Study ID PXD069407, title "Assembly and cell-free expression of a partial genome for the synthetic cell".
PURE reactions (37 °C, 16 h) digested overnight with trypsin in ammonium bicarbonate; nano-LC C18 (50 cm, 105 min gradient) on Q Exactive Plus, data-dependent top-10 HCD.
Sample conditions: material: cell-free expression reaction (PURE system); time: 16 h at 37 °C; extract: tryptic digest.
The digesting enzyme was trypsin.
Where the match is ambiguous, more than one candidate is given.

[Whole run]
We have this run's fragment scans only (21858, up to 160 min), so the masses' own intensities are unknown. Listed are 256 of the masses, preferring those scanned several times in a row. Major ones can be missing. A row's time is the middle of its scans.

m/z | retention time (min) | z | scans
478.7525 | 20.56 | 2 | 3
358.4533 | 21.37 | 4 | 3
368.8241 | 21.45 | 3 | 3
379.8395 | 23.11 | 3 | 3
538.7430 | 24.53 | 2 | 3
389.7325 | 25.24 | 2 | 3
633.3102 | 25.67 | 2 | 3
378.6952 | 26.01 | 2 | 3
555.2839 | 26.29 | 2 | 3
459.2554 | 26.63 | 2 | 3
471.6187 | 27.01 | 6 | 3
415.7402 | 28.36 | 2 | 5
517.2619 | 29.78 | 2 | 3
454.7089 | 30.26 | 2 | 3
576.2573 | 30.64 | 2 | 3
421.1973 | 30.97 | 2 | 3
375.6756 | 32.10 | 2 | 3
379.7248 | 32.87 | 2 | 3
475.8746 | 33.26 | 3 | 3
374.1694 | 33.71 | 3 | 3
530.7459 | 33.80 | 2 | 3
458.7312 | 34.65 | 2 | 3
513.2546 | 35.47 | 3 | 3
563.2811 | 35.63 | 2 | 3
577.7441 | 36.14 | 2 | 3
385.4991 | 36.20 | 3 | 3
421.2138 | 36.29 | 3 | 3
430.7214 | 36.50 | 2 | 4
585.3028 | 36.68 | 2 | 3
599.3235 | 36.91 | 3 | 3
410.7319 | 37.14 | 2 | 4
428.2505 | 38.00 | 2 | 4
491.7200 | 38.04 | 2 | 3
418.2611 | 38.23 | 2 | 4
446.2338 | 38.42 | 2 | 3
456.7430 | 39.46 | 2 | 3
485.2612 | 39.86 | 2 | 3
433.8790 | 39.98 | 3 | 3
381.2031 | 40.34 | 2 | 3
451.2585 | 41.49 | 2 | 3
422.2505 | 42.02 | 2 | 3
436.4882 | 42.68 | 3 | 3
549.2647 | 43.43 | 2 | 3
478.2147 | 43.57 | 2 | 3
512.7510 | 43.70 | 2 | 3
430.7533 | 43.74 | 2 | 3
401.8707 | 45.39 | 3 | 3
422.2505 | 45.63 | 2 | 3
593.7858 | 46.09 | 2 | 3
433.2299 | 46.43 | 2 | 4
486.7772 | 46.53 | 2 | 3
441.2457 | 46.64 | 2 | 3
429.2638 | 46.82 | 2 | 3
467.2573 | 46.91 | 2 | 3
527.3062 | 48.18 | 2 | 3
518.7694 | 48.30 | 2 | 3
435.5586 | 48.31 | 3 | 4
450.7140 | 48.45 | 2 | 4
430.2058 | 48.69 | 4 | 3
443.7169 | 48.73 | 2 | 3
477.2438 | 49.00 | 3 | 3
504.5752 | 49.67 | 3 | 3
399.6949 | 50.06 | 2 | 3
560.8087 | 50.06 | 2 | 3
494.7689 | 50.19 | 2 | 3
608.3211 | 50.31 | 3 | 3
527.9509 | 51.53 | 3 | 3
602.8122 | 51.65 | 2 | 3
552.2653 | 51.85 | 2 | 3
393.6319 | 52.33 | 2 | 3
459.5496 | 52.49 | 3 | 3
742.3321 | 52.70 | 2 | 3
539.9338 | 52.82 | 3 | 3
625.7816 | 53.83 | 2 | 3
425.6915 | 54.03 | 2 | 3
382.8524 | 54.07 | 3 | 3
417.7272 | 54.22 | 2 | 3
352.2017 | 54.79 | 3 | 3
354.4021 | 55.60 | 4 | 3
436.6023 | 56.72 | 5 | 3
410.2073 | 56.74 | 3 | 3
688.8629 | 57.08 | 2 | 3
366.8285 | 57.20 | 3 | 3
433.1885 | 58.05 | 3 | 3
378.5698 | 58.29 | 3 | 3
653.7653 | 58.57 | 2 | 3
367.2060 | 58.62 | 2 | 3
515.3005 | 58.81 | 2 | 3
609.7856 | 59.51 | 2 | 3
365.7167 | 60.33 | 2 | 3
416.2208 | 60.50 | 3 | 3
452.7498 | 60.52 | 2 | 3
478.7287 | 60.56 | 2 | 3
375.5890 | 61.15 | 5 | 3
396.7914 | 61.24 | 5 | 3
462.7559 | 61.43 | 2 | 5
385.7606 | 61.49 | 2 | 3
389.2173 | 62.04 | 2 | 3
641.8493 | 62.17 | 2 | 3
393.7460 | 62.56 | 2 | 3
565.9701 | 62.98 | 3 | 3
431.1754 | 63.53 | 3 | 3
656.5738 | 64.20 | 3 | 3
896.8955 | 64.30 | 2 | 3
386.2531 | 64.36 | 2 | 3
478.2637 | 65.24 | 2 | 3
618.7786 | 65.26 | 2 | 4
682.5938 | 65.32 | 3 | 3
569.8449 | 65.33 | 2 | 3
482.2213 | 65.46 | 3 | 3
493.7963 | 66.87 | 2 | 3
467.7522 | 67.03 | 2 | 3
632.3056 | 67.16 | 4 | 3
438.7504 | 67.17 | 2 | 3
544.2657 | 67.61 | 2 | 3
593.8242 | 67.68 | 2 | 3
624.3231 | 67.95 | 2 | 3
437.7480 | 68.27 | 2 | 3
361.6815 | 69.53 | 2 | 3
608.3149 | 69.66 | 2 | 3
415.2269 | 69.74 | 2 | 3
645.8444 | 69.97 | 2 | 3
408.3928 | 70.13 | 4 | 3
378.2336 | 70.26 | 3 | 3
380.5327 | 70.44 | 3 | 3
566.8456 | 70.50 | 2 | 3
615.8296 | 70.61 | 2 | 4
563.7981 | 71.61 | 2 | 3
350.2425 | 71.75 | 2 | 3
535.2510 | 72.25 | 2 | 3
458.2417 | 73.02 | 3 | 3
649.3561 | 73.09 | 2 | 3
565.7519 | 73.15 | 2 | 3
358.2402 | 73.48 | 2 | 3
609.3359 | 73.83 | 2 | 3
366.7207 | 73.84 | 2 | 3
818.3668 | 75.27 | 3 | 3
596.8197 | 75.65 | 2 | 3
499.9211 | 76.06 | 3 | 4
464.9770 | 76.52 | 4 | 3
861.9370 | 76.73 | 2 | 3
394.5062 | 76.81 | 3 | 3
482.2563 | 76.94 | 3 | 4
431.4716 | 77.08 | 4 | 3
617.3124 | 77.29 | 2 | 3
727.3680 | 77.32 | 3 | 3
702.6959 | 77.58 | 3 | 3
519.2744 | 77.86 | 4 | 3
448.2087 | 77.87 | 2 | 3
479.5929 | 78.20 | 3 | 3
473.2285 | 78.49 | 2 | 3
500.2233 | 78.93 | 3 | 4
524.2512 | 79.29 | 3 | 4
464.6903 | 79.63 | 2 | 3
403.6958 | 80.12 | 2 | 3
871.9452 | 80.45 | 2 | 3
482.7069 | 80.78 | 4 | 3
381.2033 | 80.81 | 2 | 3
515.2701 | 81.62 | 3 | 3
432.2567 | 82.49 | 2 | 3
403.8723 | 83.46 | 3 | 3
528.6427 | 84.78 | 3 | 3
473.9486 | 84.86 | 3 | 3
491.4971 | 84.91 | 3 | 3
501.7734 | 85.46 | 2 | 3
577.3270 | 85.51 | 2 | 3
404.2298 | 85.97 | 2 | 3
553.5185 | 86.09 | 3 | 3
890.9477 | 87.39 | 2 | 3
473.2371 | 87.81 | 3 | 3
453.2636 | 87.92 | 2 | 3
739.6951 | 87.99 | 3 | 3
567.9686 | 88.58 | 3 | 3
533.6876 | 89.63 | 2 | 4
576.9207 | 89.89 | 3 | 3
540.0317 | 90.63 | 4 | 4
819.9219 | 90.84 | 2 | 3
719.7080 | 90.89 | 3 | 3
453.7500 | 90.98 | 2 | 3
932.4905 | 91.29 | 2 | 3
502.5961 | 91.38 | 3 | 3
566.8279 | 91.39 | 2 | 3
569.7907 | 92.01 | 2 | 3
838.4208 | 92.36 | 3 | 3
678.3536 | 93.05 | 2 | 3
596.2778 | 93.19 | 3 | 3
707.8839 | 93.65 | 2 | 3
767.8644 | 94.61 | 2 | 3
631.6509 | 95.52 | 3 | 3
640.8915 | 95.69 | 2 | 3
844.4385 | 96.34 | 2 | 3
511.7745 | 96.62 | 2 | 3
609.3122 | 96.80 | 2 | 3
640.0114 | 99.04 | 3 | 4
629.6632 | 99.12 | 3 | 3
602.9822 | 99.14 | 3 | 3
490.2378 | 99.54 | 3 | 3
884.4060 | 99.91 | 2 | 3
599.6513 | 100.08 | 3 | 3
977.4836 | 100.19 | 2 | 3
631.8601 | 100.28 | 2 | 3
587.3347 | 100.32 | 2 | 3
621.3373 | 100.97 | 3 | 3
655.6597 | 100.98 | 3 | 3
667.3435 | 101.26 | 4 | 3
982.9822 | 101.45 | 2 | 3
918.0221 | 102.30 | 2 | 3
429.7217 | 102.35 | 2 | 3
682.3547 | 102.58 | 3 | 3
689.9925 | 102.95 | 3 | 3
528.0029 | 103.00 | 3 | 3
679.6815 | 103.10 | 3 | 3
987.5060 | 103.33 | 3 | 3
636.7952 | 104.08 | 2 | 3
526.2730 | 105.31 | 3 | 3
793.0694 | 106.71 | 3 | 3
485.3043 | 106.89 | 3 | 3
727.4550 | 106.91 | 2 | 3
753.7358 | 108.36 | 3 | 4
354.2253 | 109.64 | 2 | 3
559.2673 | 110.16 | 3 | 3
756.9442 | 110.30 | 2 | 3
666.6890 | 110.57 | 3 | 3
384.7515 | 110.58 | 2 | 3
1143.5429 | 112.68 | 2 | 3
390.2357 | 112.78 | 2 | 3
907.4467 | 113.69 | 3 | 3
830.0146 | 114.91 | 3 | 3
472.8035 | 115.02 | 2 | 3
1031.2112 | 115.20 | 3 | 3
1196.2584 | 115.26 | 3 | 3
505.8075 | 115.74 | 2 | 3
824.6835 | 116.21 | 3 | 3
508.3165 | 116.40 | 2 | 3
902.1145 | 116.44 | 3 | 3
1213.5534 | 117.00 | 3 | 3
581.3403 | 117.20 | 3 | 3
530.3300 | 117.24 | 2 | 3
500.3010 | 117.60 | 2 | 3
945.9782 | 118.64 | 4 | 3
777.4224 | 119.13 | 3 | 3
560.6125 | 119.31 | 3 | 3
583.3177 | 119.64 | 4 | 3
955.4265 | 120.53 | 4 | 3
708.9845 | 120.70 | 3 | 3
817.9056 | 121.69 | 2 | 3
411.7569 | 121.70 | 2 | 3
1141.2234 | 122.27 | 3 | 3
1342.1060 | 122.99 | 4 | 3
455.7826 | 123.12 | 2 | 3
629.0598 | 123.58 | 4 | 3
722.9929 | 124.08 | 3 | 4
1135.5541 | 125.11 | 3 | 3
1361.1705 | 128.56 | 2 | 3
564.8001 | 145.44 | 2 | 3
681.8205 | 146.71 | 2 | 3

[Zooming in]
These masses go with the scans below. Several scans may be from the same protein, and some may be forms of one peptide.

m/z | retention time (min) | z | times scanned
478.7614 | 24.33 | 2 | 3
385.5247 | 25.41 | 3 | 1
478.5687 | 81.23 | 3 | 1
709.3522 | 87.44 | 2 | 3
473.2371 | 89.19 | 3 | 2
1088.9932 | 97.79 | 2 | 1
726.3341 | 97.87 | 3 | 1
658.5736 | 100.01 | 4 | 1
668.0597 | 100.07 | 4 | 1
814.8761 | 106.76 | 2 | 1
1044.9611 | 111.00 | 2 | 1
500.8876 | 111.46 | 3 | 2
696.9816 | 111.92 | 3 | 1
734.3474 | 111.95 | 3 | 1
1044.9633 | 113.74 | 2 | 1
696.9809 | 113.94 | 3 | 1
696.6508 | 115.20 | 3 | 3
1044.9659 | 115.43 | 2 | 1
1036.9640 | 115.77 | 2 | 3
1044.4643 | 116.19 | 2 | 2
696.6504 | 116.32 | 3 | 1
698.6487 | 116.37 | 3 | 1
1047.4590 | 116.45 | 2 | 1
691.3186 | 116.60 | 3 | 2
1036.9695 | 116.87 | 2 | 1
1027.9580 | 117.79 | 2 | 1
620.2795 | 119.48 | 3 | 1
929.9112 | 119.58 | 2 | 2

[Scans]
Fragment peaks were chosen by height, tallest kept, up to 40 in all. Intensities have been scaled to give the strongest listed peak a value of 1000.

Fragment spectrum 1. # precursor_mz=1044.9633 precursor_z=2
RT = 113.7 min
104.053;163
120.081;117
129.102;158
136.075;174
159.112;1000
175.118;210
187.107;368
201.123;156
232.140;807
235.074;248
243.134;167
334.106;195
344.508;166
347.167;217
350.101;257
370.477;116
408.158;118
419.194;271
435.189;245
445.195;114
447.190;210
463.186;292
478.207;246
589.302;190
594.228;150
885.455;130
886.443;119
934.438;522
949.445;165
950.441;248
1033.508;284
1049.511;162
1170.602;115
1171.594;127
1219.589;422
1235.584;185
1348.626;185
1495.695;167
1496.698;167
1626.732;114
Likeliest peptide: M(ox)SDIMFEWVTQNIMN(deam)GR
ID confidence: confident, 98%
Protein: CDP-diacylglycerol--serine O-phosphatidyltransferase PssA (pssA, P23830, Escherichia coli)
Marked peaks:
104.053 immonium M
120.081 immonium F
175.118 y1
201.123 int(VT)
232.140 y2
235.074 b2
347.167 y3
350.101 b3
408.158 int(MFE)
435.189 a4
447.190 int(SDIM)
463.186 b4
478.207 y4
594.228 b5
934.438 y8
1033.508 y9
1219.589 y10
1348.626 y11
1495.695 y12
1496.698 y12 iso1
1626.732 y13

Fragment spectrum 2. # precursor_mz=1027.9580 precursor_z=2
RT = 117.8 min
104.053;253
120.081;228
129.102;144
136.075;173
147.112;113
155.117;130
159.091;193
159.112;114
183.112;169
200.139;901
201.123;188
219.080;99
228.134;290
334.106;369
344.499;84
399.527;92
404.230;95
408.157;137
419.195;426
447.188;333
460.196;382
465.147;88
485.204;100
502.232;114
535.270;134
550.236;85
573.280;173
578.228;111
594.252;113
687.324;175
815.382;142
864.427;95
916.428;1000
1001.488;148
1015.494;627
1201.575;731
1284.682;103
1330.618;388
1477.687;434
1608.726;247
Likeliest peptide: MSDIMFEWVTQNIMN(-nh3)GR
ID confidence: leaning, 70%
Protein: CDP-diacylglycerol--serine O-phosphatidyltransferase PssA (pssA, P23830, Escherichia coli), if the peptide is right
Marked peaks:
104.053 immonium M
120.081 immonium F
159.091 immonium W
183.112 int(VT-H2O)
200.139 int(NI-CO)
201.123 int(VT)
219.080 b2
228.134 int(NI)
334.106 b3
408.157 int(MFE)
419.195 a4
447.188 b4
460.196 y4
550.236 a5
573.280 y5
578.228 b5
687.324 y6
815.382 y7
916.428 y8
1015.494 y9
1201.575 y10
1330.618 y11
1477.687 y12
1608.726 y13

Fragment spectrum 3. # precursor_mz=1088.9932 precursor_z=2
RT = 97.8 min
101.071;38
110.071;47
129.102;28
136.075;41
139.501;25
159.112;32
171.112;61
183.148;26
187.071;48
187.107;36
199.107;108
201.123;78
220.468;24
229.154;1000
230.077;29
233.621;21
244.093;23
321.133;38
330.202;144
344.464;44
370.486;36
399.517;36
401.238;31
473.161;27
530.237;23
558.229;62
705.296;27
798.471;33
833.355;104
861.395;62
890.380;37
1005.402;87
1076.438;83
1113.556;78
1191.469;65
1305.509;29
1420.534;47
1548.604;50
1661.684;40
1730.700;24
Likeliest peptide: DAAYHFQGDADNDQLSVTPL
ID confidence: confident, 99%
Protein: CDP-diacylglycerol--serine O-phosphatidyltransferase PssA (pssA, P23830, Escherichia coli)
Marked peaks:
101.071 immonium Q
110.071 immonium H
136.075 immonium Y
159.112 int(SV-CO)
171.112 int(TP-CO)
187.071 b2
187.107 int(SV)
199.107 int(TP)
201.123 int(LS)
229.154 y2
230.077 int(DN)
244.093 int(DQ)
330.202 y3
401.238 int(LSVT)
473.161 int(DNDQ)
530.237 a5
558.229 b5
705.296 b6
833.355 b7
890.380 b8
1005.402 b9
1076.438 b10
1191.469 b11
1305.509 b12
1420.534 b13
1548.604 b14
1661.684 b15
1730.700 b16-H2O

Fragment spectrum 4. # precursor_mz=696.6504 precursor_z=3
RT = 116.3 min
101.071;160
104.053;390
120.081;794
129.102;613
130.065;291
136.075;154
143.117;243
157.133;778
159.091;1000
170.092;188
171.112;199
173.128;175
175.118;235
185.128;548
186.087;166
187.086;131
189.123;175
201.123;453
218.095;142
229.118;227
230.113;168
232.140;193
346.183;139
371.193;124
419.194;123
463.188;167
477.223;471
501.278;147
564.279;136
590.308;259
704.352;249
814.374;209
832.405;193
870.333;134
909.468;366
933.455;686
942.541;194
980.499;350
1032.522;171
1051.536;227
Against scan 1, this peptide measures about 0.98 Da lighter. The peaks in common include that scan's b4, y1 and y2. Moved by the same mass: that scan's y3 to 346.183, y4 to 477.223, y8 to 933.455, y9 to 1032.522.
Likeliest peptide: M(ox)SDIMFEWVTQNIMNGR
ID confidence: fairly confident, 85%
Lower-ranked matches: MSDIM(ox)FEWVTQNIMNGR (doubtful, 10%)
Localization is not certain.
Protein: CDP-diacylglycerol--serine O-phosphatidyltransferase PssA (pssA, P23830, Escherichia coli)
Marked peaks (best match):
101.071 immonium Q
104.053 immonium M
120.081 immonium F
159.091 immonium W
173.128 int(VT-CO)
175.118 y1
201.123 int(VT)
229.118 int(DI)
230.113 int(TQ)
232.140 y2
346.183 y3
463.188 b4
477.223 y4
590.308 y5
704.352 y6
832.405 y7
870.333 b7
933.455 y8
1032.522 y9

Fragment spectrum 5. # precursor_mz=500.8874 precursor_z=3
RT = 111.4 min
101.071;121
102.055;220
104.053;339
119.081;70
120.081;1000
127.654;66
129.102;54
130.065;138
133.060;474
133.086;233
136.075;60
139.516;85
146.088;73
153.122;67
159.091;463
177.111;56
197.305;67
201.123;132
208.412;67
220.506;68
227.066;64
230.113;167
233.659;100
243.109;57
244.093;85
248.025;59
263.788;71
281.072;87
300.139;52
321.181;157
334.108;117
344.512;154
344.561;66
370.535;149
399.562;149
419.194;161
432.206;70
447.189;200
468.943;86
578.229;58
Likeliest peptide: MSDIMFEWVTQN
ID confidence: leaning, 65%
Protein: CDP-diacylglycerol--serine O-phosphatidyltransferase PssA (pssA, P23830, Escherichia coli), if the peptide is right
Marked peaks:
101.071 immonium Q
102.055 immonium E
104.053 immonium M
120.081 immonium F
133.060 y1
159.091 immonium W
201.123 int(VT)
230.113 int(TQ)
243.109 y2-H2O
244.093 y2-NH3
334.108 b3
419.194 a4
447.189 b4
578.229 b5

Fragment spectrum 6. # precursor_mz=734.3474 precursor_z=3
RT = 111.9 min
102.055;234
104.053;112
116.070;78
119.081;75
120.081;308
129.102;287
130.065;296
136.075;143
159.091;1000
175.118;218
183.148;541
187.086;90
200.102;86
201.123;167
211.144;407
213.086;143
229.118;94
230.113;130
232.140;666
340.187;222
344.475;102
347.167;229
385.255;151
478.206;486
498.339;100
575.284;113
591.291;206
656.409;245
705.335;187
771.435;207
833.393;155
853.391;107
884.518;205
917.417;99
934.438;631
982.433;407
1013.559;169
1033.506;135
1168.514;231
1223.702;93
Compared with scan 1, the neutral mass is about 112.11 Da heavier. Recurring here: that scan's y1, y2, y3, y4, y8 and y9. Moved by the same mass: that scan's b4 to 575.284 (b5 here).
Likeliest peptide: KMSDIMFEWVTQNIMN(deam)GR
ID confidence: confident, 99%
Protein: CDP-diacylglycerol--serine O-phosphatidyltransferase PssA (pssA, P23830, Escherichia coli)
Marked peaks:
102.055 immonium E
104.053 immonium M
120.081 immonium F
159.091 immonium W
175.118 y1
201.123 int(VT)
229.118 int(DI)
230.113 int(TQ)
232.140 y2
347.167 y3
478.206 y4
575.284 b5
591.291 y5
705.335 y6
833.393 y7
853.391 b7
917.417 y8-NH3
934.438 y8
982.433 b8
1033.506 y9
1168.514 b9

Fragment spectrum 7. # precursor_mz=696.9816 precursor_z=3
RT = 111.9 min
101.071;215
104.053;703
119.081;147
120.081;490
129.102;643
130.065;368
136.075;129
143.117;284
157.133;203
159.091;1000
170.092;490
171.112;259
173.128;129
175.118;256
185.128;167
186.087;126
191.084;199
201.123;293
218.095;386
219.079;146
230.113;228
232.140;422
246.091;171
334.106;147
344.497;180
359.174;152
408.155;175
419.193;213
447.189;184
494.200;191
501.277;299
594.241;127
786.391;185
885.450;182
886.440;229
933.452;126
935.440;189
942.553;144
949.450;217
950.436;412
Likeliest peptide: MSDIMFEWVTQNIM(ox)N(deam)GR
ID confidence: tentative, 40%
Protein: CDP-diacylglycerol--serine O-phosphatidyltransferase PssA (pssA, P23830, Escherichia coli), if the peptide is right
Marked peaks:
101.071 immonium Q
104.053 immonium M
120.081 immonium F
159.091 immonium W
175.118 y1
191.084 a2
219.079 b2
232.140 y2
334.106 b3
408.155 int(MFE)
419.193 a4
447.189 b4
494.200 y4
886.440 y8-CH4SO
950.436 y8

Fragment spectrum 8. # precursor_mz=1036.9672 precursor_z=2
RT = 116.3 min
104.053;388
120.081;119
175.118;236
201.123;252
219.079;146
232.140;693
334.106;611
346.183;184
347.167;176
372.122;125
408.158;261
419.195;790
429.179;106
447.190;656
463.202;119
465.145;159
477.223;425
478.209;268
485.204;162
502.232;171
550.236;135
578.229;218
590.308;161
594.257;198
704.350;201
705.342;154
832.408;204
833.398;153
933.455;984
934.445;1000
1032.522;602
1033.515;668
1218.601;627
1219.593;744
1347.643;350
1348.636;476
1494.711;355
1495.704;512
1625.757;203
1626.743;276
Likeliest peptide: MSDIMFEWVTQNIMNGR isolated at M+1
ID confidence: doubtful, 35%
Lower-ranked matches: MSDIMFEWVTQN(deam)IMNGR (doubtful, 25%); MSDIMFEWVTQNIMN(deam)GR (doubtful, 10%); MSDIMFEWVTQ(deam)NIMNGR (doubtful, 10%)
Protein: CDP-diacylglycerol--serine O-phosphatidyltransferase PssA (pssA, P23830, Escherichia coli), if the peptide is right
Marked peaks (best match):
104.053 immonium M
120.081 immonium F
175.118 y1
201.123 int(VT)
219.079 b2
232.140 y2
334.106 b3
346.183 y3
408.158 int(MFE)
419.195 a4
429.179 b4-H2O
447.190 b4
477.223 y4
550.236 a5
578.229 b5
590.308 y5
704.350 y6
832.408 y7
933.455 y8
1032.522 y9
1218.601 y10
1347.643 y11
1348.636 y11 iso1
1494.711 y12
1495.704 y12 iso1
1625.757 y13

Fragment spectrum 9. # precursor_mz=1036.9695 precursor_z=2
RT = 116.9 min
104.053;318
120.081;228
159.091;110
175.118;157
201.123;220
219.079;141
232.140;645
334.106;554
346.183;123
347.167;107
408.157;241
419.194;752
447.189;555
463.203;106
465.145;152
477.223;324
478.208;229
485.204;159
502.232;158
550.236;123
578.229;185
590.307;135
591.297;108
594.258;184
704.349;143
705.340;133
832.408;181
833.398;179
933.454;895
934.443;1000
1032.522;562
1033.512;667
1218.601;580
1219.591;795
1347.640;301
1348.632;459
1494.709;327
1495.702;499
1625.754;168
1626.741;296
Relative to scan 1, the neutral mass is about 15.99 Da lighter. The peaks in common include scan 1's y3, y4, y8, y9, y10, y11, y12 and y13. Shifted by that mass: scan 1's b3 to 334.106, b4 to 447.189, b5 to 578.229.
Likeliest peptide: MSDIMFEWVTQNIMN(deam)GR
ID confidence: leaning, 65%
Lower-ranked matches: MSDIMFEWVTQN(deam)IMNGR (doubtful, 20%); MSDIMFEWVTQ(deam)NIMNGR (doubtful, 5%)
Localization is not certain.
Protein: CDP-diacylglycerol--serine O-phosphatidyltransferase PssA (pssA, P23830, Escherichia coli)
Marked peaks (best match):
104.053 immonium M
120.081 immonium F
159.091 immonium W
175.118 y1
201.123 int(VT)
219.079 b2
232.140 y2
334.106 b3
347.167 y3
408.157 int(MFE)
419.194 a4
447.189 b4
478.208 y4
550.236 a5
578.229 b5
591.297 y5
705.340 y6
833.398 y7
934.443 y8
1033.512 y9
1219.591 y10
1348.632 y11
1495.702 y12
1626.741 y13

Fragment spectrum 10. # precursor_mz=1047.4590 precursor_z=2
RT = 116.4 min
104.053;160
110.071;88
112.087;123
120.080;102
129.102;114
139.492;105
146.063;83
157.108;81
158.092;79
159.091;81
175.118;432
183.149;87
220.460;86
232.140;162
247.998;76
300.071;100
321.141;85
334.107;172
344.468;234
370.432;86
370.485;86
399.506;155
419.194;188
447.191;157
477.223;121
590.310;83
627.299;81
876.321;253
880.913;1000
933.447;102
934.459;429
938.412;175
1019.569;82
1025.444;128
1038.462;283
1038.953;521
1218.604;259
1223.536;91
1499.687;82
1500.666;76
Relative to scan 4, the neutral mass is about 5.97 Da heavier. The peaks in common include scan 4's y1, y2, y4, y5 and y8. Shifted by that mass: scan 4's b7 to 876.321.
Likeliest peptide: MSDIMFEWVTQNIMNGR with a sodium ion in place of a proton (+21.982 Da); the site is not settled
ID confidence: fairly confident, 90%
Protein: CDP-diacylglycerol--serine O-phosphatidyltransferase PssA (pssA, P23830, Escherichia coli)
Marked peaks:
104.053 immonium M
112.087 immonium R-NH3
120.080 immonium F
157.108 y1-H2O
158.092 y1-NH3
159.091 immonium W
175.118 y1
232.140 y2
334.107 b3
419.194 a4
447.191 b4
477.223 y4
590.310 y5
876.321 b7
880.913 y14(2+)
933.447 y8
1038.462 p-H2O(2+)
1038.953 p-NH3(2+)
1218.604 y10
1499.687 y12-NH3

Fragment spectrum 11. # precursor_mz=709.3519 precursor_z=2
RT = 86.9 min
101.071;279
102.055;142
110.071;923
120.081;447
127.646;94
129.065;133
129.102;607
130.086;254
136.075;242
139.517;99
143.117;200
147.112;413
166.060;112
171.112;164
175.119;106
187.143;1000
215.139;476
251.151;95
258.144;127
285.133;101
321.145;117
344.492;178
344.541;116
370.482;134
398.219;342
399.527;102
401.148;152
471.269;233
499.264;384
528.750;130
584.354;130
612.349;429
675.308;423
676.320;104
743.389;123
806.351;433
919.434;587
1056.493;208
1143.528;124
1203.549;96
Likeliest peptide: TIFHLMPCAEQK
ID confidence: confident, 99%
Protein: CDP-diacylglycerol--serine O-phosphatidyltransferase PssA (pssA, P23830, Escherichia coli)
Marked peaks:
101.071 immonium Q
102.055 immonium E
110.071 immonium H
120.081 immonium F
129.102 y1-H2O
130.086 y1-NH3
147.112 y1
187.143 a2
215.139 b2
251.151 int(HL)
258.144 y2-NH3
285.133 int(FH)
398.219 int(IFH)
401.148 int(PCAE)
471.269 a4
499.264 b4
528.750 y9(2+)
584.354 a5
612.349 b5
675.308 y6
743.389 b6
806.351 y7
919.434 y8
1056.493 y9
1143.528 b10

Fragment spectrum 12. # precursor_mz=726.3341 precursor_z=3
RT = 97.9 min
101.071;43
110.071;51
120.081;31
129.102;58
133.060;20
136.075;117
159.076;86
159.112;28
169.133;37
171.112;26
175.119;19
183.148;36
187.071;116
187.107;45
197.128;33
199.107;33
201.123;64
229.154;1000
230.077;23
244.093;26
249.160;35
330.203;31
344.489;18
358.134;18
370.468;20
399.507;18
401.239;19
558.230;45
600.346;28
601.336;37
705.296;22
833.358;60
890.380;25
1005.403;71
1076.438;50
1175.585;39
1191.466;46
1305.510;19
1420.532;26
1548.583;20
The same neutral mass as scan 3, at another charge and at about the same time. The peaks in common include scan 3's b9, b10, b11, b12, b13, b14, y2 and y3.
Likeliest peptide: DAAYHFQGDADNDQLSVTPL
ID confidence: confident, 99%
Protein: CDP-diacylglycerol--serine O-phosphatidyltransferase PssA (pssA, P23830, Escherichia coli)
Marked peaks:
101.071 immonium Q
110.071 immonium H
120.081 immonium F
136.075 immonium Y
159.076 a2
159.112 int(SV-CO)
171.112 int(TP-CO)
187.071 b2
187.107 int(SV)
199.107 int(TP)
201.123 int(LS)
229.154 y2
230.077 int(DN)
244.093 int(DQ)
330.203 y3
358.134 int(NDQ)
401.239 int(LSVT)
558.230 b5
705.296 b6
833.358 b7
890.380 b8
1005.403 b9
1076.438 b10
1191.466 b11
1305.510 b12
1420.532 b13
1548.583 b14

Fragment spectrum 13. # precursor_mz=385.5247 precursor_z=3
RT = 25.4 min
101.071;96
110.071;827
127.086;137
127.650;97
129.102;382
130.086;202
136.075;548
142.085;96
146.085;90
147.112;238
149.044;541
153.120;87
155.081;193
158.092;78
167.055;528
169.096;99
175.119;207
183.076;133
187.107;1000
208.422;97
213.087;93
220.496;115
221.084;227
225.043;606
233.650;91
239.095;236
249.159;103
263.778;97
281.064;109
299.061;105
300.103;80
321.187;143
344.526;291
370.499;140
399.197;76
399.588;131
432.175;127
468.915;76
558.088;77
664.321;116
Likeliest peptide: DVYLHQHDK
ID confidence: tentative, 40%
Protein: CDP-diacylglycerol--serine O-phosphatidyltransferase PssA (pssA, P23830, Escherichia coli), if the peptide is right
Marked peaks:
101.071 immonium Q
110.071 immonium H
129.102 y1-H2O
130.086 y1-NH3
136.075 immonium Y
147.112 y1
187.107 a2
399.197 y3
664.321 y5

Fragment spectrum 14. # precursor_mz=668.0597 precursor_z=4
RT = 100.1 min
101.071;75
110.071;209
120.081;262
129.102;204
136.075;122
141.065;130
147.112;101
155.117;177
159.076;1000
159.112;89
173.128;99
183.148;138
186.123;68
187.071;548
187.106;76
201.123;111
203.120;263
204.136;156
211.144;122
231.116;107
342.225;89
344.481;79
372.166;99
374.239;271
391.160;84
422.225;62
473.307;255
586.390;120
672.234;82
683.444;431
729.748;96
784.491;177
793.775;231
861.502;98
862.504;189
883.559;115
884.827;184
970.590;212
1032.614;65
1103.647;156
Likeliest peptide: DAAYHFQGDADNDQLSVTPLVGLGK with a calcium ion in place of two protons (+37.947 Da); the site is not settled
ID confidence: fairly confident, 90%
Protein: CDP-diacylglycerol--serine O-phosphatidyltransferase PssA (pssA, P23830, Escherichia coli)
Marked peaks:
101.071 immonium Q
110.071 immonium H
120.081 immonium F
129.102 y1-H2O
136.075 immonium Y
147.112 y1
159.076 a2
159.112 y3(2+)
173.128 int(LS-CO)
183.148 int(PL-CO)
186.123 y2-H2O
187.071 b2
187.106 y2-NH3
201.123 int(LS)
204.136 y2
211.144 int(PL)
342.225 y7(2+)
372.166 int(AYH)
374.239 y4
473.307 y5
586.390 y6
672.234 b12(2+)
683.444 y7
729.748 b13(2+)
784.491 y8
793.775 b14(2+)
883.559 y9
884.827 b16-H2O(2+)
970.590 y10

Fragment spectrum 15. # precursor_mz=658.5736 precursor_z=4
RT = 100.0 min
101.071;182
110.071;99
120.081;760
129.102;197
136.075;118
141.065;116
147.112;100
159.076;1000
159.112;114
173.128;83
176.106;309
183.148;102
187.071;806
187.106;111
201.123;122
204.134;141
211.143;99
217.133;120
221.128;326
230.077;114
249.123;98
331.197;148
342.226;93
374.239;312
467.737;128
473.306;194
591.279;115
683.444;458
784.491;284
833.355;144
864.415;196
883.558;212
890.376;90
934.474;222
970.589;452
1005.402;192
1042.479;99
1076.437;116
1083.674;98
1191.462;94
Compared with scan 14, this peptide measures about 37.94 Da lighter. The peaks in common include that scan's y3(2+), y4, y5, y7, y7(2+), y8, y9 and y10.
Likeliest peptide: DAAYHFQGDADNDQLSVTPLVGLGK
ID confidence: confident, 99%
Protein: CDP-diacylglycerol--serine O-phosphatidyltransferase PssA (pssA, P23830, Escherichia coli)
Marked peaks:
101.071 immonium Q
110.071 immonium H
120.081 immonium F
129.102 y1-H2O
136.075 immonium Y
147.112 y1
159.076 a2
159.112 y3(2+)
173.128 int(LS-CO)
183.148 int(PL-CO)
187.071 b2
187.106 y2-NH3
201.123 int(LS)
204.134 y2
211.143 int(PL)
230.077 int(DN)
342.226 y7(2+)
374.239 y4
473.306 y5
683.444 y7
784.491 y8
833.355 b7
883.558 y9
890.376 b8
970.589 y10
1005.402 b9
1076.437 b10
1083.674 y11
1191.462 b11

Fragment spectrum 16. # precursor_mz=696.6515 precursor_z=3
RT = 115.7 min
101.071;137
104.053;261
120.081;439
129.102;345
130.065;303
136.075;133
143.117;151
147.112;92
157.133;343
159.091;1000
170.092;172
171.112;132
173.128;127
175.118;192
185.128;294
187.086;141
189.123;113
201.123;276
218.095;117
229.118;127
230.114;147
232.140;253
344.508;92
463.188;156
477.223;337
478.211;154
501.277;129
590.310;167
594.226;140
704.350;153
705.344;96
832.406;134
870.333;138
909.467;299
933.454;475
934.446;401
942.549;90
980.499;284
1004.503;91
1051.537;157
The same precursor as scan 4. Shared peaks include that scan's b7, y1, y2, y4, y5, y6, y7 and y8.
Likeliest peptide: M(ox)SDIMFEWVTQNIMNGR
ID confidence: fairly confident, 90%
Lower-ranked matches: MSDIM(ox)FEWVTQNIMNGR (doubtful, 10%)
Localization is not certain.
Protein: CDP-diacylglycerol--serine O-phosphatidyltransferase PssA (pssA, P23830, Escherichia coli)
Marked peaks (best match):
101.071 immonium Q
104.053 immonium M
120.081 immonium F
159.091 immonium W
173.128 int(VT-CO)
175.118 y1
201.123 int(VT)
229.118 int(DI)
230.114 int(TQ)
232.140 y2
463.188 b4
477.223 y4
590.310 y5
594.226 b5
704.350 y6
832.406 y7
870.333 b7
933.454 y8

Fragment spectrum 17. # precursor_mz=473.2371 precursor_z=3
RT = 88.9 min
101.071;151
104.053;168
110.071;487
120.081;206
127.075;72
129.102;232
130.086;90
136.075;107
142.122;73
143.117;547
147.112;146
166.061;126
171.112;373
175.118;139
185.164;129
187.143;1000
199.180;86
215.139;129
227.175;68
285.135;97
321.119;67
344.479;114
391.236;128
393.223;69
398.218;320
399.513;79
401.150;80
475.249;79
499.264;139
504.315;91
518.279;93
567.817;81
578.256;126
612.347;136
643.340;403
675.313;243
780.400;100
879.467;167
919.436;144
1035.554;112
The same neutral mass as scan 11, in a different charge state, but 2 min later. Shared peaks include that scan's b2, b4, b5, y1, y6 and y8.
Likeliest peptide: TIFHLMPCAEQK
ID confidence: confident, 99%
Protein: CDP-diacylglycerol--serine O-phosphatidyltransferase PssA (pssA, P23830, Escherichia coli)
Marked peaks:
101.071 immonium Q
104.053 immonium M
110.071 immonium H
120.081 immonium F
129.102 y1-H2O
130.086 y1-NH3
147.112 y1
187.143 a2
215.139 b2
285.135 int(FH)
398.218 int(IFH)
401.150 int(PCAE)
475.249 y4
499.264 b4
578.256 y5
612.347 b5
675.313 y6
919.436 y8

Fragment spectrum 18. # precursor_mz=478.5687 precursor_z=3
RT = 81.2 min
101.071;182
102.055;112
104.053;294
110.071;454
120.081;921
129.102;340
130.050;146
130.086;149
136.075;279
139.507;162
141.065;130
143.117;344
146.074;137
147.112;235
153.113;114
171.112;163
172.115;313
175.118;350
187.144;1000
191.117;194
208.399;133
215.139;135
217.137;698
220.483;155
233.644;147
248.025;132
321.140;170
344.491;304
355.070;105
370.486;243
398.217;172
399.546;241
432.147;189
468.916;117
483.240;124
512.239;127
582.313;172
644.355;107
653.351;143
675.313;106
Against scan 17, this peptide measures about 15.99 Da heavier. Shared peaks include that scan's b2, y1 and y6.
Likeliest peptide: TIFHLM(ox)PCAEQK
ID confidence: fairly confident, 90%
Protein: CDP-diacylglycerol--serine O-phosphatidyltransferase PssA (pssA, P23830, Escherichia coli)
Marked peaks:
101.071 immonium Q
102.055 immonium E
104.053 immonium M
110.071 immonium H
120.081 immonium F
129.102 y1-H2O
130.086 y1-NH3
147.112 y1
187.144 a2
215.139 b2
398.217 int(IFH)
675.313 y6

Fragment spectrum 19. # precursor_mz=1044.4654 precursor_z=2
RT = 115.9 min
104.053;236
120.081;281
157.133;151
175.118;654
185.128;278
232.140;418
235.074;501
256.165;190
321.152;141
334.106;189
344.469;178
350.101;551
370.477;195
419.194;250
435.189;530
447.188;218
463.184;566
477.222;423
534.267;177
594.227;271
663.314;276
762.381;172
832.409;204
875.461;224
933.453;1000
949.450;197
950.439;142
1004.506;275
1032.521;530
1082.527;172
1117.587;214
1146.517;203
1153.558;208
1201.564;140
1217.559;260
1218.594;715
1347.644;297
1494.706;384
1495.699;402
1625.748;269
The same neutral mass as scan 4, in a different charge state and at about the same time. Recurring here: scan 4's b4, y1, y2, y4, y7, y8 and y9.
Likeliest peptide: M(ox)SDIMFEWVTQNIMNGR
ID confidence: fairly confident, 90%
Protein: CDP-diacylglycerol--serine O-phosphatidyltransferase PssA (pssA, P23830, Escherichia coli)
Marked peaks:
104.053 immonium M
120.081 immonium F
175.118 y1
232.140 y2
235.074 b2
350.101 b3
435.189 a4
447.188 int(SDIM)
463.184 b4
477.222 y4
594.227 b5
832.409 y7
933.453 y8
1032.521 y9
1201.564 y10-NH3
1218.594 y10
1347.644 y11
1494.706 y12
1495.699 y12 iso1
1625.748 y13

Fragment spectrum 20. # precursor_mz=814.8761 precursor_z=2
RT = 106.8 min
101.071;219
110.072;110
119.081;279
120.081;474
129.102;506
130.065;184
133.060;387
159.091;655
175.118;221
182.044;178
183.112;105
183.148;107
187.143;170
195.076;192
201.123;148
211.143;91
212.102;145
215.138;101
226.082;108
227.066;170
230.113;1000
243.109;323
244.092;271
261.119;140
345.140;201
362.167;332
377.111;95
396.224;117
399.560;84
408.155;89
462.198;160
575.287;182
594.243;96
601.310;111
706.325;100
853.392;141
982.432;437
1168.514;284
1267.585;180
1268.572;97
Relative to scan 6, this peptide measures about 572.28 Da lighter. Shared peaks include that scan's b5, b7, b8 and b9.
Likeliest peptide: KMSDIMFEWVTQN
ID confidence: confident, 99%
Protein: CDP-diacylglycerol--serine O-phosphatidyltransferase PssA (pssA, P23830, Escherichia coli)
Marked peaks:
101.071 immonium Q
120.081 immonium F
133.060 y1
159.091 immonium W
183.112 int(VT-H2O)
201.123 int(VT)
212.102 int(TQ-H2O)
230.113 int(TQ)
243.109 y2-H2O
244.092 y2-NH3
261.119 y2
345.140 y3-NH3
362.167 y3
408.155 int(MFE)
462.198 b4
575.287 b5
706.325 b6
853.392 b7
982.432 b8
1168.514 b9
1267.585 b10

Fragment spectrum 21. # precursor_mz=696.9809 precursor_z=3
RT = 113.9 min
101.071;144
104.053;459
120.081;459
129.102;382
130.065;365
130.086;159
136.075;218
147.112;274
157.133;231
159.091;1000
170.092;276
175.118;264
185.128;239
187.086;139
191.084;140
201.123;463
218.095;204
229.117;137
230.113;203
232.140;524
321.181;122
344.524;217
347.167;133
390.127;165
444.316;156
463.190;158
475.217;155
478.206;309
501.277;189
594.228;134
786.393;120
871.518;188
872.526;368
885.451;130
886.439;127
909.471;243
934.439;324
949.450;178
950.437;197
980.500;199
Likeliest peptide: M(ox)SDIMFEWVTQNIMN(deam)GR
ID confidence: tentative, 50%
Lower-ranked matches: MSDIM(ox)FEWVTQNIMN(deam)GR (doubtful, 15%)
Localization is not certain.
Protein: CDP-diacylglycerol--serine O-phosphatidyltransferase PssA (pssA, P23830, Escherichia coli), if the peptide is right
Marked peaks (best match):
101.071 immonium Q
104.053 immonium M
120.081 immonium F
159.091 immonium W
175.118 y1
232.140 y2
347.167 y3
463.190 b4
478.206 y4
594.228 b5
934.439 y8

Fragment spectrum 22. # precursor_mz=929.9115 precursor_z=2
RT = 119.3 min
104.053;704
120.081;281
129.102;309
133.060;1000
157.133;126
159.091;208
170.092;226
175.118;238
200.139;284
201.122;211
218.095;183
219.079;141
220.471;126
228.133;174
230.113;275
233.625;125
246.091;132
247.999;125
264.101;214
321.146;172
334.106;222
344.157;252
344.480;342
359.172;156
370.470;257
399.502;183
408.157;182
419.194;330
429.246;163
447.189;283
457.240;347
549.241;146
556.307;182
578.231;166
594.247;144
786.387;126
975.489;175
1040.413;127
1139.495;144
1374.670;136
Likeliest peptide: MSDIMFEWVTQNIMN
ID confidence: confident, 99%
Protein: CDP-diacylglycerol--serine O-phosphatidyltransferase PssA (pssA, P23830, Escherichia coli)
Marked peaks:
104.053 immonium M
120.081 immonium F
133.060 y1
159.091 immonium W
219.079 b2
246.091 y2-H2O
264.101 y2
334.106 b3
344.157 int(TQN)
359.172 y3-H2O
408.157 int(MFE)
419.194 a4
447.189 b4
457.240 int(TQNI)
578.231 b5
1040.413 b8
1139.495 b9

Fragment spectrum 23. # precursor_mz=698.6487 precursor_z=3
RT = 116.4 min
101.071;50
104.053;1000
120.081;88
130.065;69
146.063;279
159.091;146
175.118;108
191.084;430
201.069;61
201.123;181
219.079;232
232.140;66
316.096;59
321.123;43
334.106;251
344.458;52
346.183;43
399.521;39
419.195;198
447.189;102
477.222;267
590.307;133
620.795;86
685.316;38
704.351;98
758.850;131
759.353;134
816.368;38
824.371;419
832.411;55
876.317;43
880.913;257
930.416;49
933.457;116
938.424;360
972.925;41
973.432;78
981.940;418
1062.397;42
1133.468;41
The same neutral mass as scan 10, in a different charge state and at about the same time. Shared peaks include that scan's b4, b7, y1, y2, y4, y5, y8 and y14(2+).
Likeliest peptide: MSDIMFEWVTQNIMNGR with a sodium ion in place of a proton (+21.982 Da) (unlocalised)
ID confidence: fairly confident, 90%
Protein: CDP-diacylglycerol--serine O-phosphatidyltransferase PssA (pssA, P23830, Escherichia coli)
Marked peaks:
101.071 immonium Q
104.053 immonium M
120.081 immonium F
159.091 immonium W
175.118 y1
191.084 a2
201.069 b2-H2O
201.123 int(VT)
219.079 b2
232.140 y2
316.096 b3-H2O
334.106 b3
346.183 y3
419.195 a4
447.189 b4
477.222 y4
590.307 y5
685.316 y11(2+)
704.351 y6
758.850 y12(2+)
759.353 y12(2+) iso1
824.371 y13(2+)
832.411 y7
876.317 b7
880.913 y14(2+)
933.457 y8
938.424 y15(2+)
973.432 y16-NH3(2+)
981.940 y16(2+)
1062.397 b8

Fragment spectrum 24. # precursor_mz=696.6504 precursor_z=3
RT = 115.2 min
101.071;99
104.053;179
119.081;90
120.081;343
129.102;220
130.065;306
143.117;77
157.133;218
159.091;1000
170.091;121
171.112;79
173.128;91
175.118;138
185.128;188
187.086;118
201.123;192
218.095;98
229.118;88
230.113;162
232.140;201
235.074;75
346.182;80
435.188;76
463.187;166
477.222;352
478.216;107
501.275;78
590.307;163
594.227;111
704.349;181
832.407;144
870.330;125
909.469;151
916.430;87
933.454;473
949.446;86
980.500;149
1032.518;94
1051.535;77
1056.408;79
The same precursor as scan 4. Recurring here: scan 4's y2, y3, y4, y5, y6, y7, y8 and y9.
Likeliest peptide: M(ox)SDIMFEWVTQNIMNGR
ID confidence: confident, 98%
Protein: CDP-diacylglycerol--serine O-phosphatidyltransferase PssA (pssA, P23830, Escherichia coli)
Marked peaks:
101.071 immonium Q
104.053 immonium M
120.081 immonium F
159.091 immonium W
173.128 int(VT-CO)
175.118 y1
201.123 int(VT)
229.118 int(DI)
230.113 int(TQ)
232.140 y2
235.074 b2
346.182 y3
435.188 a4
463.187 b4
477.222 y4
590.307 y5
594.227 b5
704.349 y6
832.407 y7
870.330 b7
916.430 y8-NH3
933.454 y8
1032.518 y9
1056.408 b8

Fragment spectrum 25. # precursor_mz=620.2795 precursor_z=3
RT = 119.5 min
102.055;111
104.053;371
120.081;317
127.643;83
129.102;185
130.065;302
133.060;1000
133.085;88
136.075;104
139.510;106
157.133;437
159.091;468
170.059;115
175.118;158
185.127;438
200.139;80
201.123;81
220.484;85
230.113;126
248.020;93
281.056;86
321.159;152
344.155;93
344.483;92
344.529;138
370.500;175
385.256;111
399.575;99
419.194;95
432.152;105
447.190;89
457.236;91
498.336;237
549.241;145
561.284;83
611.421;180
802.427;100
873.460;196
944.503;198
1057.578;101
Likeliest peptide: MSDIMFEWVTQNIMN
ID confidence: tentative, 50%
Protein: CDP-diacylglycerol--serine O-phosphatidyltransferase PssA (pssA, P23830, Escherichia coli), if the peptide is right
Marked peaks:
102.055 immonium E
104.053 immonium M
120.081 immonium F
133.060 y1
159.091 immonium W
344.155 int(TQN)
419.194 a4
447.190 b4

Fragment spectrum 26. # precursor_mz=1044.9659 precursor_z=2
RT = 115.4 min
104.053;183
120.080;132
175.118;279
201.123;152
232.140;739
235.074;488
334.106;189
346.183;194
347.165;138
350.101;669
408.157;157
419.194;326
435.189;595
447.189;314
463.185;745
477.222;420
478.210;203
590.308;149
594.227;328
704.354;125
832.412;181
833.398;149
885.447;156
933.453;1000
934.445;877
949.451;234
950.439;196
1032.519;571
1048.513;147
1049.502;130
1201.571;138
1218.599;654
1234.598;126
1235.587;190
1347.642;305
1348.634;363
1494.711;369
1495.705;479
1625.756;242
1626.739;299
Likeliest peptide: M(ox)SDIMFEWVTQNIMNGR isolated at M+1
ID confidence: leaning, 80%
Protein: CDP-diacylglycerol--serine O-phosphatidyltransferase PssA (pssA, P23830, Escherichia coli), if the peptide is right
Marked peaks:
104.053 immonium M
120.080 immonium F
175.118 y1
201.123 int(VT)
232.140 y2
235.074 b2
346.183 y3
350.101 b3
408.157 int(MFE)
435.189 a4
447.189 int(SDIM)
463.185 b4
477.222 y4
590.308 y5
594.227 b5
704.354 y6
832.412 y7
933.453 y8
1032.519 y9
1201.571 y10-NH3
1218.599 y10
1347.642 y11
1348.634 y11 iso1
1494.711 y12
1495.705 y12 iso1
1625.756 y13

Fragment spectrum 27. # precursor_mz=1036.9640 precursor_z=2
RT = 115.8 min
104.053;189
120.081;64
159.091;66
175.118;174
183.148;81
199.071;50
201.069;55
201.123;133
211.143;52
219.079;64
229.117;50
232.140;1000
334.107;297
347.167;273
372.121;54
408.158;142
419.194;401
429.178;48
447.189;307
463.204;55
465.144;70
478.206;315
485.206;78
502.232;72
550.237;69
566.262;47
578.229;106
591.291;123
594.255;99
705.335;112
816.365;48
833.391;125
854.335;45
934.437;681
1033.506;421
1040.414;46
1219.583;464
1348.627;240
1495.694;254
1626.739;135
Against scan 1, the neutral mass is about 16.00 Da lighter. Recurring here: that scan's y3, y4, y8, y9, y10, y11, y12 and y13. Shifted by that mass: that scan's b2 to 219.079, b3 to 334.107, b4 to 447.189, b5 to 578.229.
Likeliest peptide: MSDIMFEWVTQNIMN(deam)GR
ID confidence: confident, 99%
Protein: CDP-diacylglycerol--serine O-phosphatidyltransferase PssA (pssA, P23830, Escherichia coli)
Marked peaks:
104.053 immonium M
120.081 immonium F
159.091 immonium W
175.118 y1
201.069 b2-H2O
201.123 int(VT)
219.079 b2
229.117 int(DI)
232.140 y2
334.107 b3
347.167 y3
408.158 int(MFE)
419.194 a4
429.178 b4-H2O
447.189 b4
478.206 y4
550.237 a5
578.229 b5
591.291 y5
705.335 y6
816.365 y7-NH3
833.391 y7
854.335 b7
934.437 y8
1033.506 y9
1040.414 b8
1219.583 y10
1348.627 y11
1495.694 y12
1626.739 y13

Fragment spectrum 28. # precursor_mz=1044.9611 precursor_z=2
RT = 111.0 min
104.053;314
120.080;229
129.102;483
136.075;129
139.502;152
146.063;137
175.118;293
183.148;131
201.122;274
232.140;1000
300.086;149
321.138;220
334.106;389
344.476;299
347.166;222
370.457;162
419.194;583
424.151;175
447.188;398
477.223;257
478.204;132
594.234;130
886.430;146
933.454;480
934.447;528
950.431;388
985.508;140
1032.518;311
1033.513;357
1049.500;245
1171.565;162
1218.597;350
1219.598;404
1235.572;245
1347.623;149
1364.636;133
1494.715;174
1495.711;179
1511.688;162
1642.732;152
Same precursor as scan 1, but 3 min earlier. A modification may sit on another residue here, which would move the fragments between the two sites. Recurring here: scan 1's y1, y2, y3, y4, y8 and y9.
Likeliest peptide: MSDIMFEW(ox)VTQNIMN(deam)GR
ID confidence: leaning, 70%
Lower-ranked matches: MSDIMFEWVTQNIM(ox)N(deam)GR (doubtful, 15%); MSDIM(ox)FEWVTQNIMN(deam)GR (doubtful, 10%)
Localization is not certain.
Protein: CDP-diacylglycerol--serine O-phosphatidyltransferase PssA (pssA, P23830, Escherichia coli)
Marked peaks (best match):
104.053 immonium M
120.080 immonium F
175.118 y1
201.122 int(VT)
232.140 y2
334.106 b3
347.166 y3
419.194 a4
447.188 b4
478.204 y4
934.447 y8
1033.513 y9
1235.572 y10
1364.636 y11
1511.688 y12
1642.732 y13

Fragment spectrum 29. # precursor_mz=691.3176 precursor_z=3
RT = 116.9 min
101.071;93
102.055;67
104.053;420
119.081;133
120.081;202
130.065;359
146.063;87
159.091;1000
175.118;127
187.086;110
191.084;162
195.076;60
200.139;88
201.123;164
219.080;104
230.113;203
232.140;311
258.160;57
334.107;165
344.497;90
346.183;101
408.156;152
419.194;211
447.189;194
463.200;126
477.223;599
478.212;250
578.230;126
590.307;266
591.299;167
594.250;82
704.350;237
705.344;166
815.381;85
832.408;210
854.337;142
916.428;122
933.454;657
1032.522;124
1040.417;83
Against scan 27, this peptide measures about 0.98 Da lighter. Recurring here: that scan's b2, b3, b4, b5, b7, b8, y1 and y2. Moved by the same mass: scan 27's y3 to 346.183, y4 to 477.223, y5 to 590.307, y6 to 704.350, y7 to 832.408.
Likeliest peptide: MSDIMFEWVTQNIMNGR
ID confidence: confident, 99%
Protein: CDP-diacylglycerol--serine O-phosphatidyltransferase PssA (pssA, P23830, Escherichia coli)
Marked peaks:
101.071 immonium Q
102.055 immonium E
104.053 immonium M
120.081 immonium F
159.091 immonium W
175.118 y1
191.084 a2
201.123 int(VT)
219.080 b2
230.113 int(TQ)
232.140 y2
334.107 b3
346.183 y3
408.156 int(MFE)
419.194 a4
447.189 b4
463.200 int(FEW)
477.223 y4
578.230 b5
590.307 y5
704.350 y6
815.381 y7-NH3
832.408 y7
854.337 b7
916.428 y8-NH3
933.454 y8
1032.522 y9
1040.417 b8

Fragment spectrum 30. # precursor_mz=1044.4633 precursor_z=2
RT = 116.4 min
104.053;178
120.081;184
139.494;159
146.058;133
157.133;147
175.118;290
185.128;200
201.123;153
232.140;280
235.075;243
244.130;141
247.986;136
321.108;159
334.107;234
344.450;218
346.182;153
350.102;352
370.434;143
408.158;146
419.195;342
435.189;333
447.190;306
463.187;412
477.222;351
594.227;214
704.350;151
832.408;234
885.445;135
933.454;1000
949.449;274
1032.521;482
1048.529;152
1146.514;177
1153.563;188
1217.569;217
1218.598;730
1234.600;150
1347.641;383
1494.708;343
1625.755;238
The same precursor as scan 19. Recurring here: that scan's y4, y7, y8, y9, y10, y11, y12 and y13.
Likeliest peptide: M(ox)SDIMFEWVTQNIMNGR
ID confidence: fairly confident, 90%
Protein: CDP-diacylglycerol--serine O-phosphatidyltransferase PssA (pssA, P23830, Escherichia coli)
Marked peaks:
104.053 immonium M
120.081 immonium F
175.118 y1
201.123 int(VT)
232.140 y2
235.075 b2
346.182 y3
350.102 b3
408.158 int(MFE)
435.189 a4
447.190 int(SDIM)
463.187 b4
477.222 y4
594.227 b5
704.350 y6
832.408 y7
933.454 y8
1032.521 y9
1218.598 y10
1347.641 y11
1494.708 y12
1625.755 y13

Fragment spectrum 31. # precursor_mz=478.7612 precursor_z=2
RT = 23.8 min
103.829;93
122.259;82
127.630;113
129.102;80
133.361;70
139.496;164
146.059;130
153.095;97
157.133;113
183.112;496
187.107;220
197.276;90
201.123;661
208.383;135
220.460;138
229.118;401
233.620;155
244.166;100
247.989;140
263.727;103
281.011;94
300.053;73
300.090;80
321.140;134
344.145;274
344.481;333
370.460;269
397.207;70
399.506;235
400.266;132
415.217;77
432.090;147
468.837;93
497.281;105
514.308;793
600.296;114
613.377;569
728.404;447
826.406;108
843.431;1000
Likeliest peptide: LDDVNRPK
ID confidence: confident, 99%
Protein: CDP-diacylglycerol--serine O-phosphatidyltransferase PssA (pssA, P23830, Escherichia coli)
Marked peaks:
129.102 y1-H2O
201.123 a2
229.118 b2
244.166 y2
344.145 b3
400.266 y3
497.281 y4-NH3
514.308 y4
613.377 y5
728.404 y6
826.406 y7-NH3
843.431 y7

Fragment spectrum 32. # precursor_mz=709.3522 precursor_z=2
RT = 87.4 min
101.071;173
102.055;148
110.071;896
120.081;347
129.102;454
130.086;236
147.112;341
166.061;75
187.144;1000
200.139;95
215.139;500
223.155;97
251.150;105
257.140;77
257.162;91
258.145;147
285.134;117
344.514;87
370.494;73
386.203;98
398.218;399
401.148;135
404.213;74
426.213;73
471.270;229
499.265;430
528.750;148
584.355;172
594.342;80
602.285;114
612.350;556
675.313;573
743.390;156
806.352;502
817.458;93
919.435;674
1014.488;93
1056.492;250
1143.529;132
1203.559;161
The same neutral mass as scan 17, in a different charge state. Shared peaks include that scan's b2, b4, b5, y1, y6 and y8.
Likeliest peptide: TIFHLMPCAEQK
ID confidence: confident, 99%
Protein: CDP-diacylglycerol--serine O-phosphatidyltransferase PssA (pssA, P23830, Escherichia coli)
Marked peaks:
101.071 immonium Q
102.055 immonium E
110.071 immonium H
120.081 immonium F
129.102 y1-H2O
130.086 y1-NH3
147.112 y1
187.144 a2
215.139 b2
223.155 int(HL-CO)
251.150 int(HL)
257.140 int(FH-CO)
257.162 y2-H2O
258.145 y2-NH3
285.134 int(FH)
386.203 y3-H2O
398.218 int(IFH)
401.148 int(PCAE)
404.213 y3
471.270 a4
499.265 b4
528.750 y9(2+)
584.355 a5
594.342 b5-H2O
602.285 y10(2+)
612.350 b5
675.313 y6
743.390 b6
806.352 y7
919.435 y8
1014.488 b9
1056.492 y9
1143.529 b10
1203.559 y10

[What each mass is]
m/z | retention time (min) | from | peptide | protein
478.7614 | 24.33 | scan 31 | LDDVNRPK | pssA
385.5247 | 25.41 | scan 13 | DVYLHQHDK (only a guess) | pssA, if the peptide is right
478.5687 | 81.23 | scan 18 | TIFHLM(ox)PCAEQK | pssA
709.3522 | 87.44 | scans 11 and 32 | TIFHLMPCAEQK | pssA
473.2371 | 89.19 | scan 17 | TIFHLMPCAEQK | pssA
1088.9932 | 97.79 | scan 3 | DAAYHFQGDADNDQLSVTPL | pssA
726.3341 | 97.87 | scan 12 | DAAYHFQGDADNDQLSVTPL | pssA
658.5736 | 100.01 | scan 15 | DAAYHFQGDADNDQLSVTPLVGLGK | pssA
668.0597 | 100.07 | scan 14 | DAAYHFQGDADNDQLSVTPLVGLGK + a calcium ion in place of two protons (+37.947 Da) (site open) | pssA
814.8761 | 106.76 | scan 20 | KMSDIMFEWVTQN | pssA
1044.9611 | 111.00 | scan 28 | MSDIMFEW(ox)VTQNIMN(deam)GR (site uncertain) | pssA
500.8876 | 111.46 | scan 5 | MSDIMFEWVTQN (uncertain) | pssA, if the peptide is right
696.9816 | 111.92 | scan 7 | MSDIMFEWVTQNIM(ox)N(deam)GR (only a guess) | pssA, if the peptide is right
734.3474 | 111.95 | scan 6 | KMSDIMFEWVTQNIMN(deam)GR | pssA
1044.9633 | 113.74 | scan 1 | M(ox)SDIMFEWVTQNIMN(deam)GR | pssA
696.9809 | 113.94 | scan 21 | M(ox)SDIMFEWVTQNIMN(deam)GR (only a guess) | pssA, if the peptide is right
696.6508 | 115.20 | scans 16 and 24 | M(ox)SDIMFEWVTQNIMNGR | pssA
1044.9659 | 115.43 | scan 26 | M(ox)SDIMFEWVTQNIMNGR isolated at M+1 (uncertain) | pssA, if the peptide is right
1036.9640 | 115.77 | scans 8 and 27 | MSDIMFEWVTQNIMN(deam)GR | pssA
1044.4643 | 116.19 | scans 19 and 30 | M(ox)SDIMFEWVTQNIMNGR | pssA
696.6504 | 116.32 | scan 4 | M(ox)SDIMFEWVTQNIMNGR (site uncertain) | pssA
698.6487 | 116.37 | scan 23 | MSDIMFEWVTQNIMNGR + a sodium ion in place of a proton (+21.982 Da) (site open) | pssA
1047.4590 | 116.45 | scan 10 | MSDIMFEWVTQNIMNGR and a sodium ion in place of a proton (+21.982 Da), position not fixed by the fragments | pssA
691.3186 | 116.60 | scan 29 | MSDIMFEWVTQNIMNGR | pssA
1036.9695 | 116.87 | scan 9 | MSDIMFEWVTQNIMN(deam)GR (site uncertain) | pssA
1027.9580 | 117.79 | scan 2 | MSDIMFEWVTQNIMN(-nh3)GR (uncertain) | pssA, if the peptide is right
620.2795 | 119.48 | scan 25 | MSDIMFEWVTQNIMN (uncertain) | pssA, if the peptide is right
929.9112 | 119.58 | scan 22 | MSDIMFEWVTQNIMN | pssA

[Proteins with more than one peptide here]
- Scans 1, 3, 4, 6, 9, 10, 11, 12, 14, 15, 16, 17, 18, 19, 20, 22, 23, 24, 27, 28, 29, 30, 31 and 32: 8 peptides of CDP-diacylglycerol--serine O-phosphatidyltransferase PssA (pssA, P23830, Escherichia coli). These scans cover residues 178-195, 200-207, 224-248 and 255-266 of its 451 residues. Scans 2, 5, 7, 8, 13, 21, 25 and 26 may belong here too.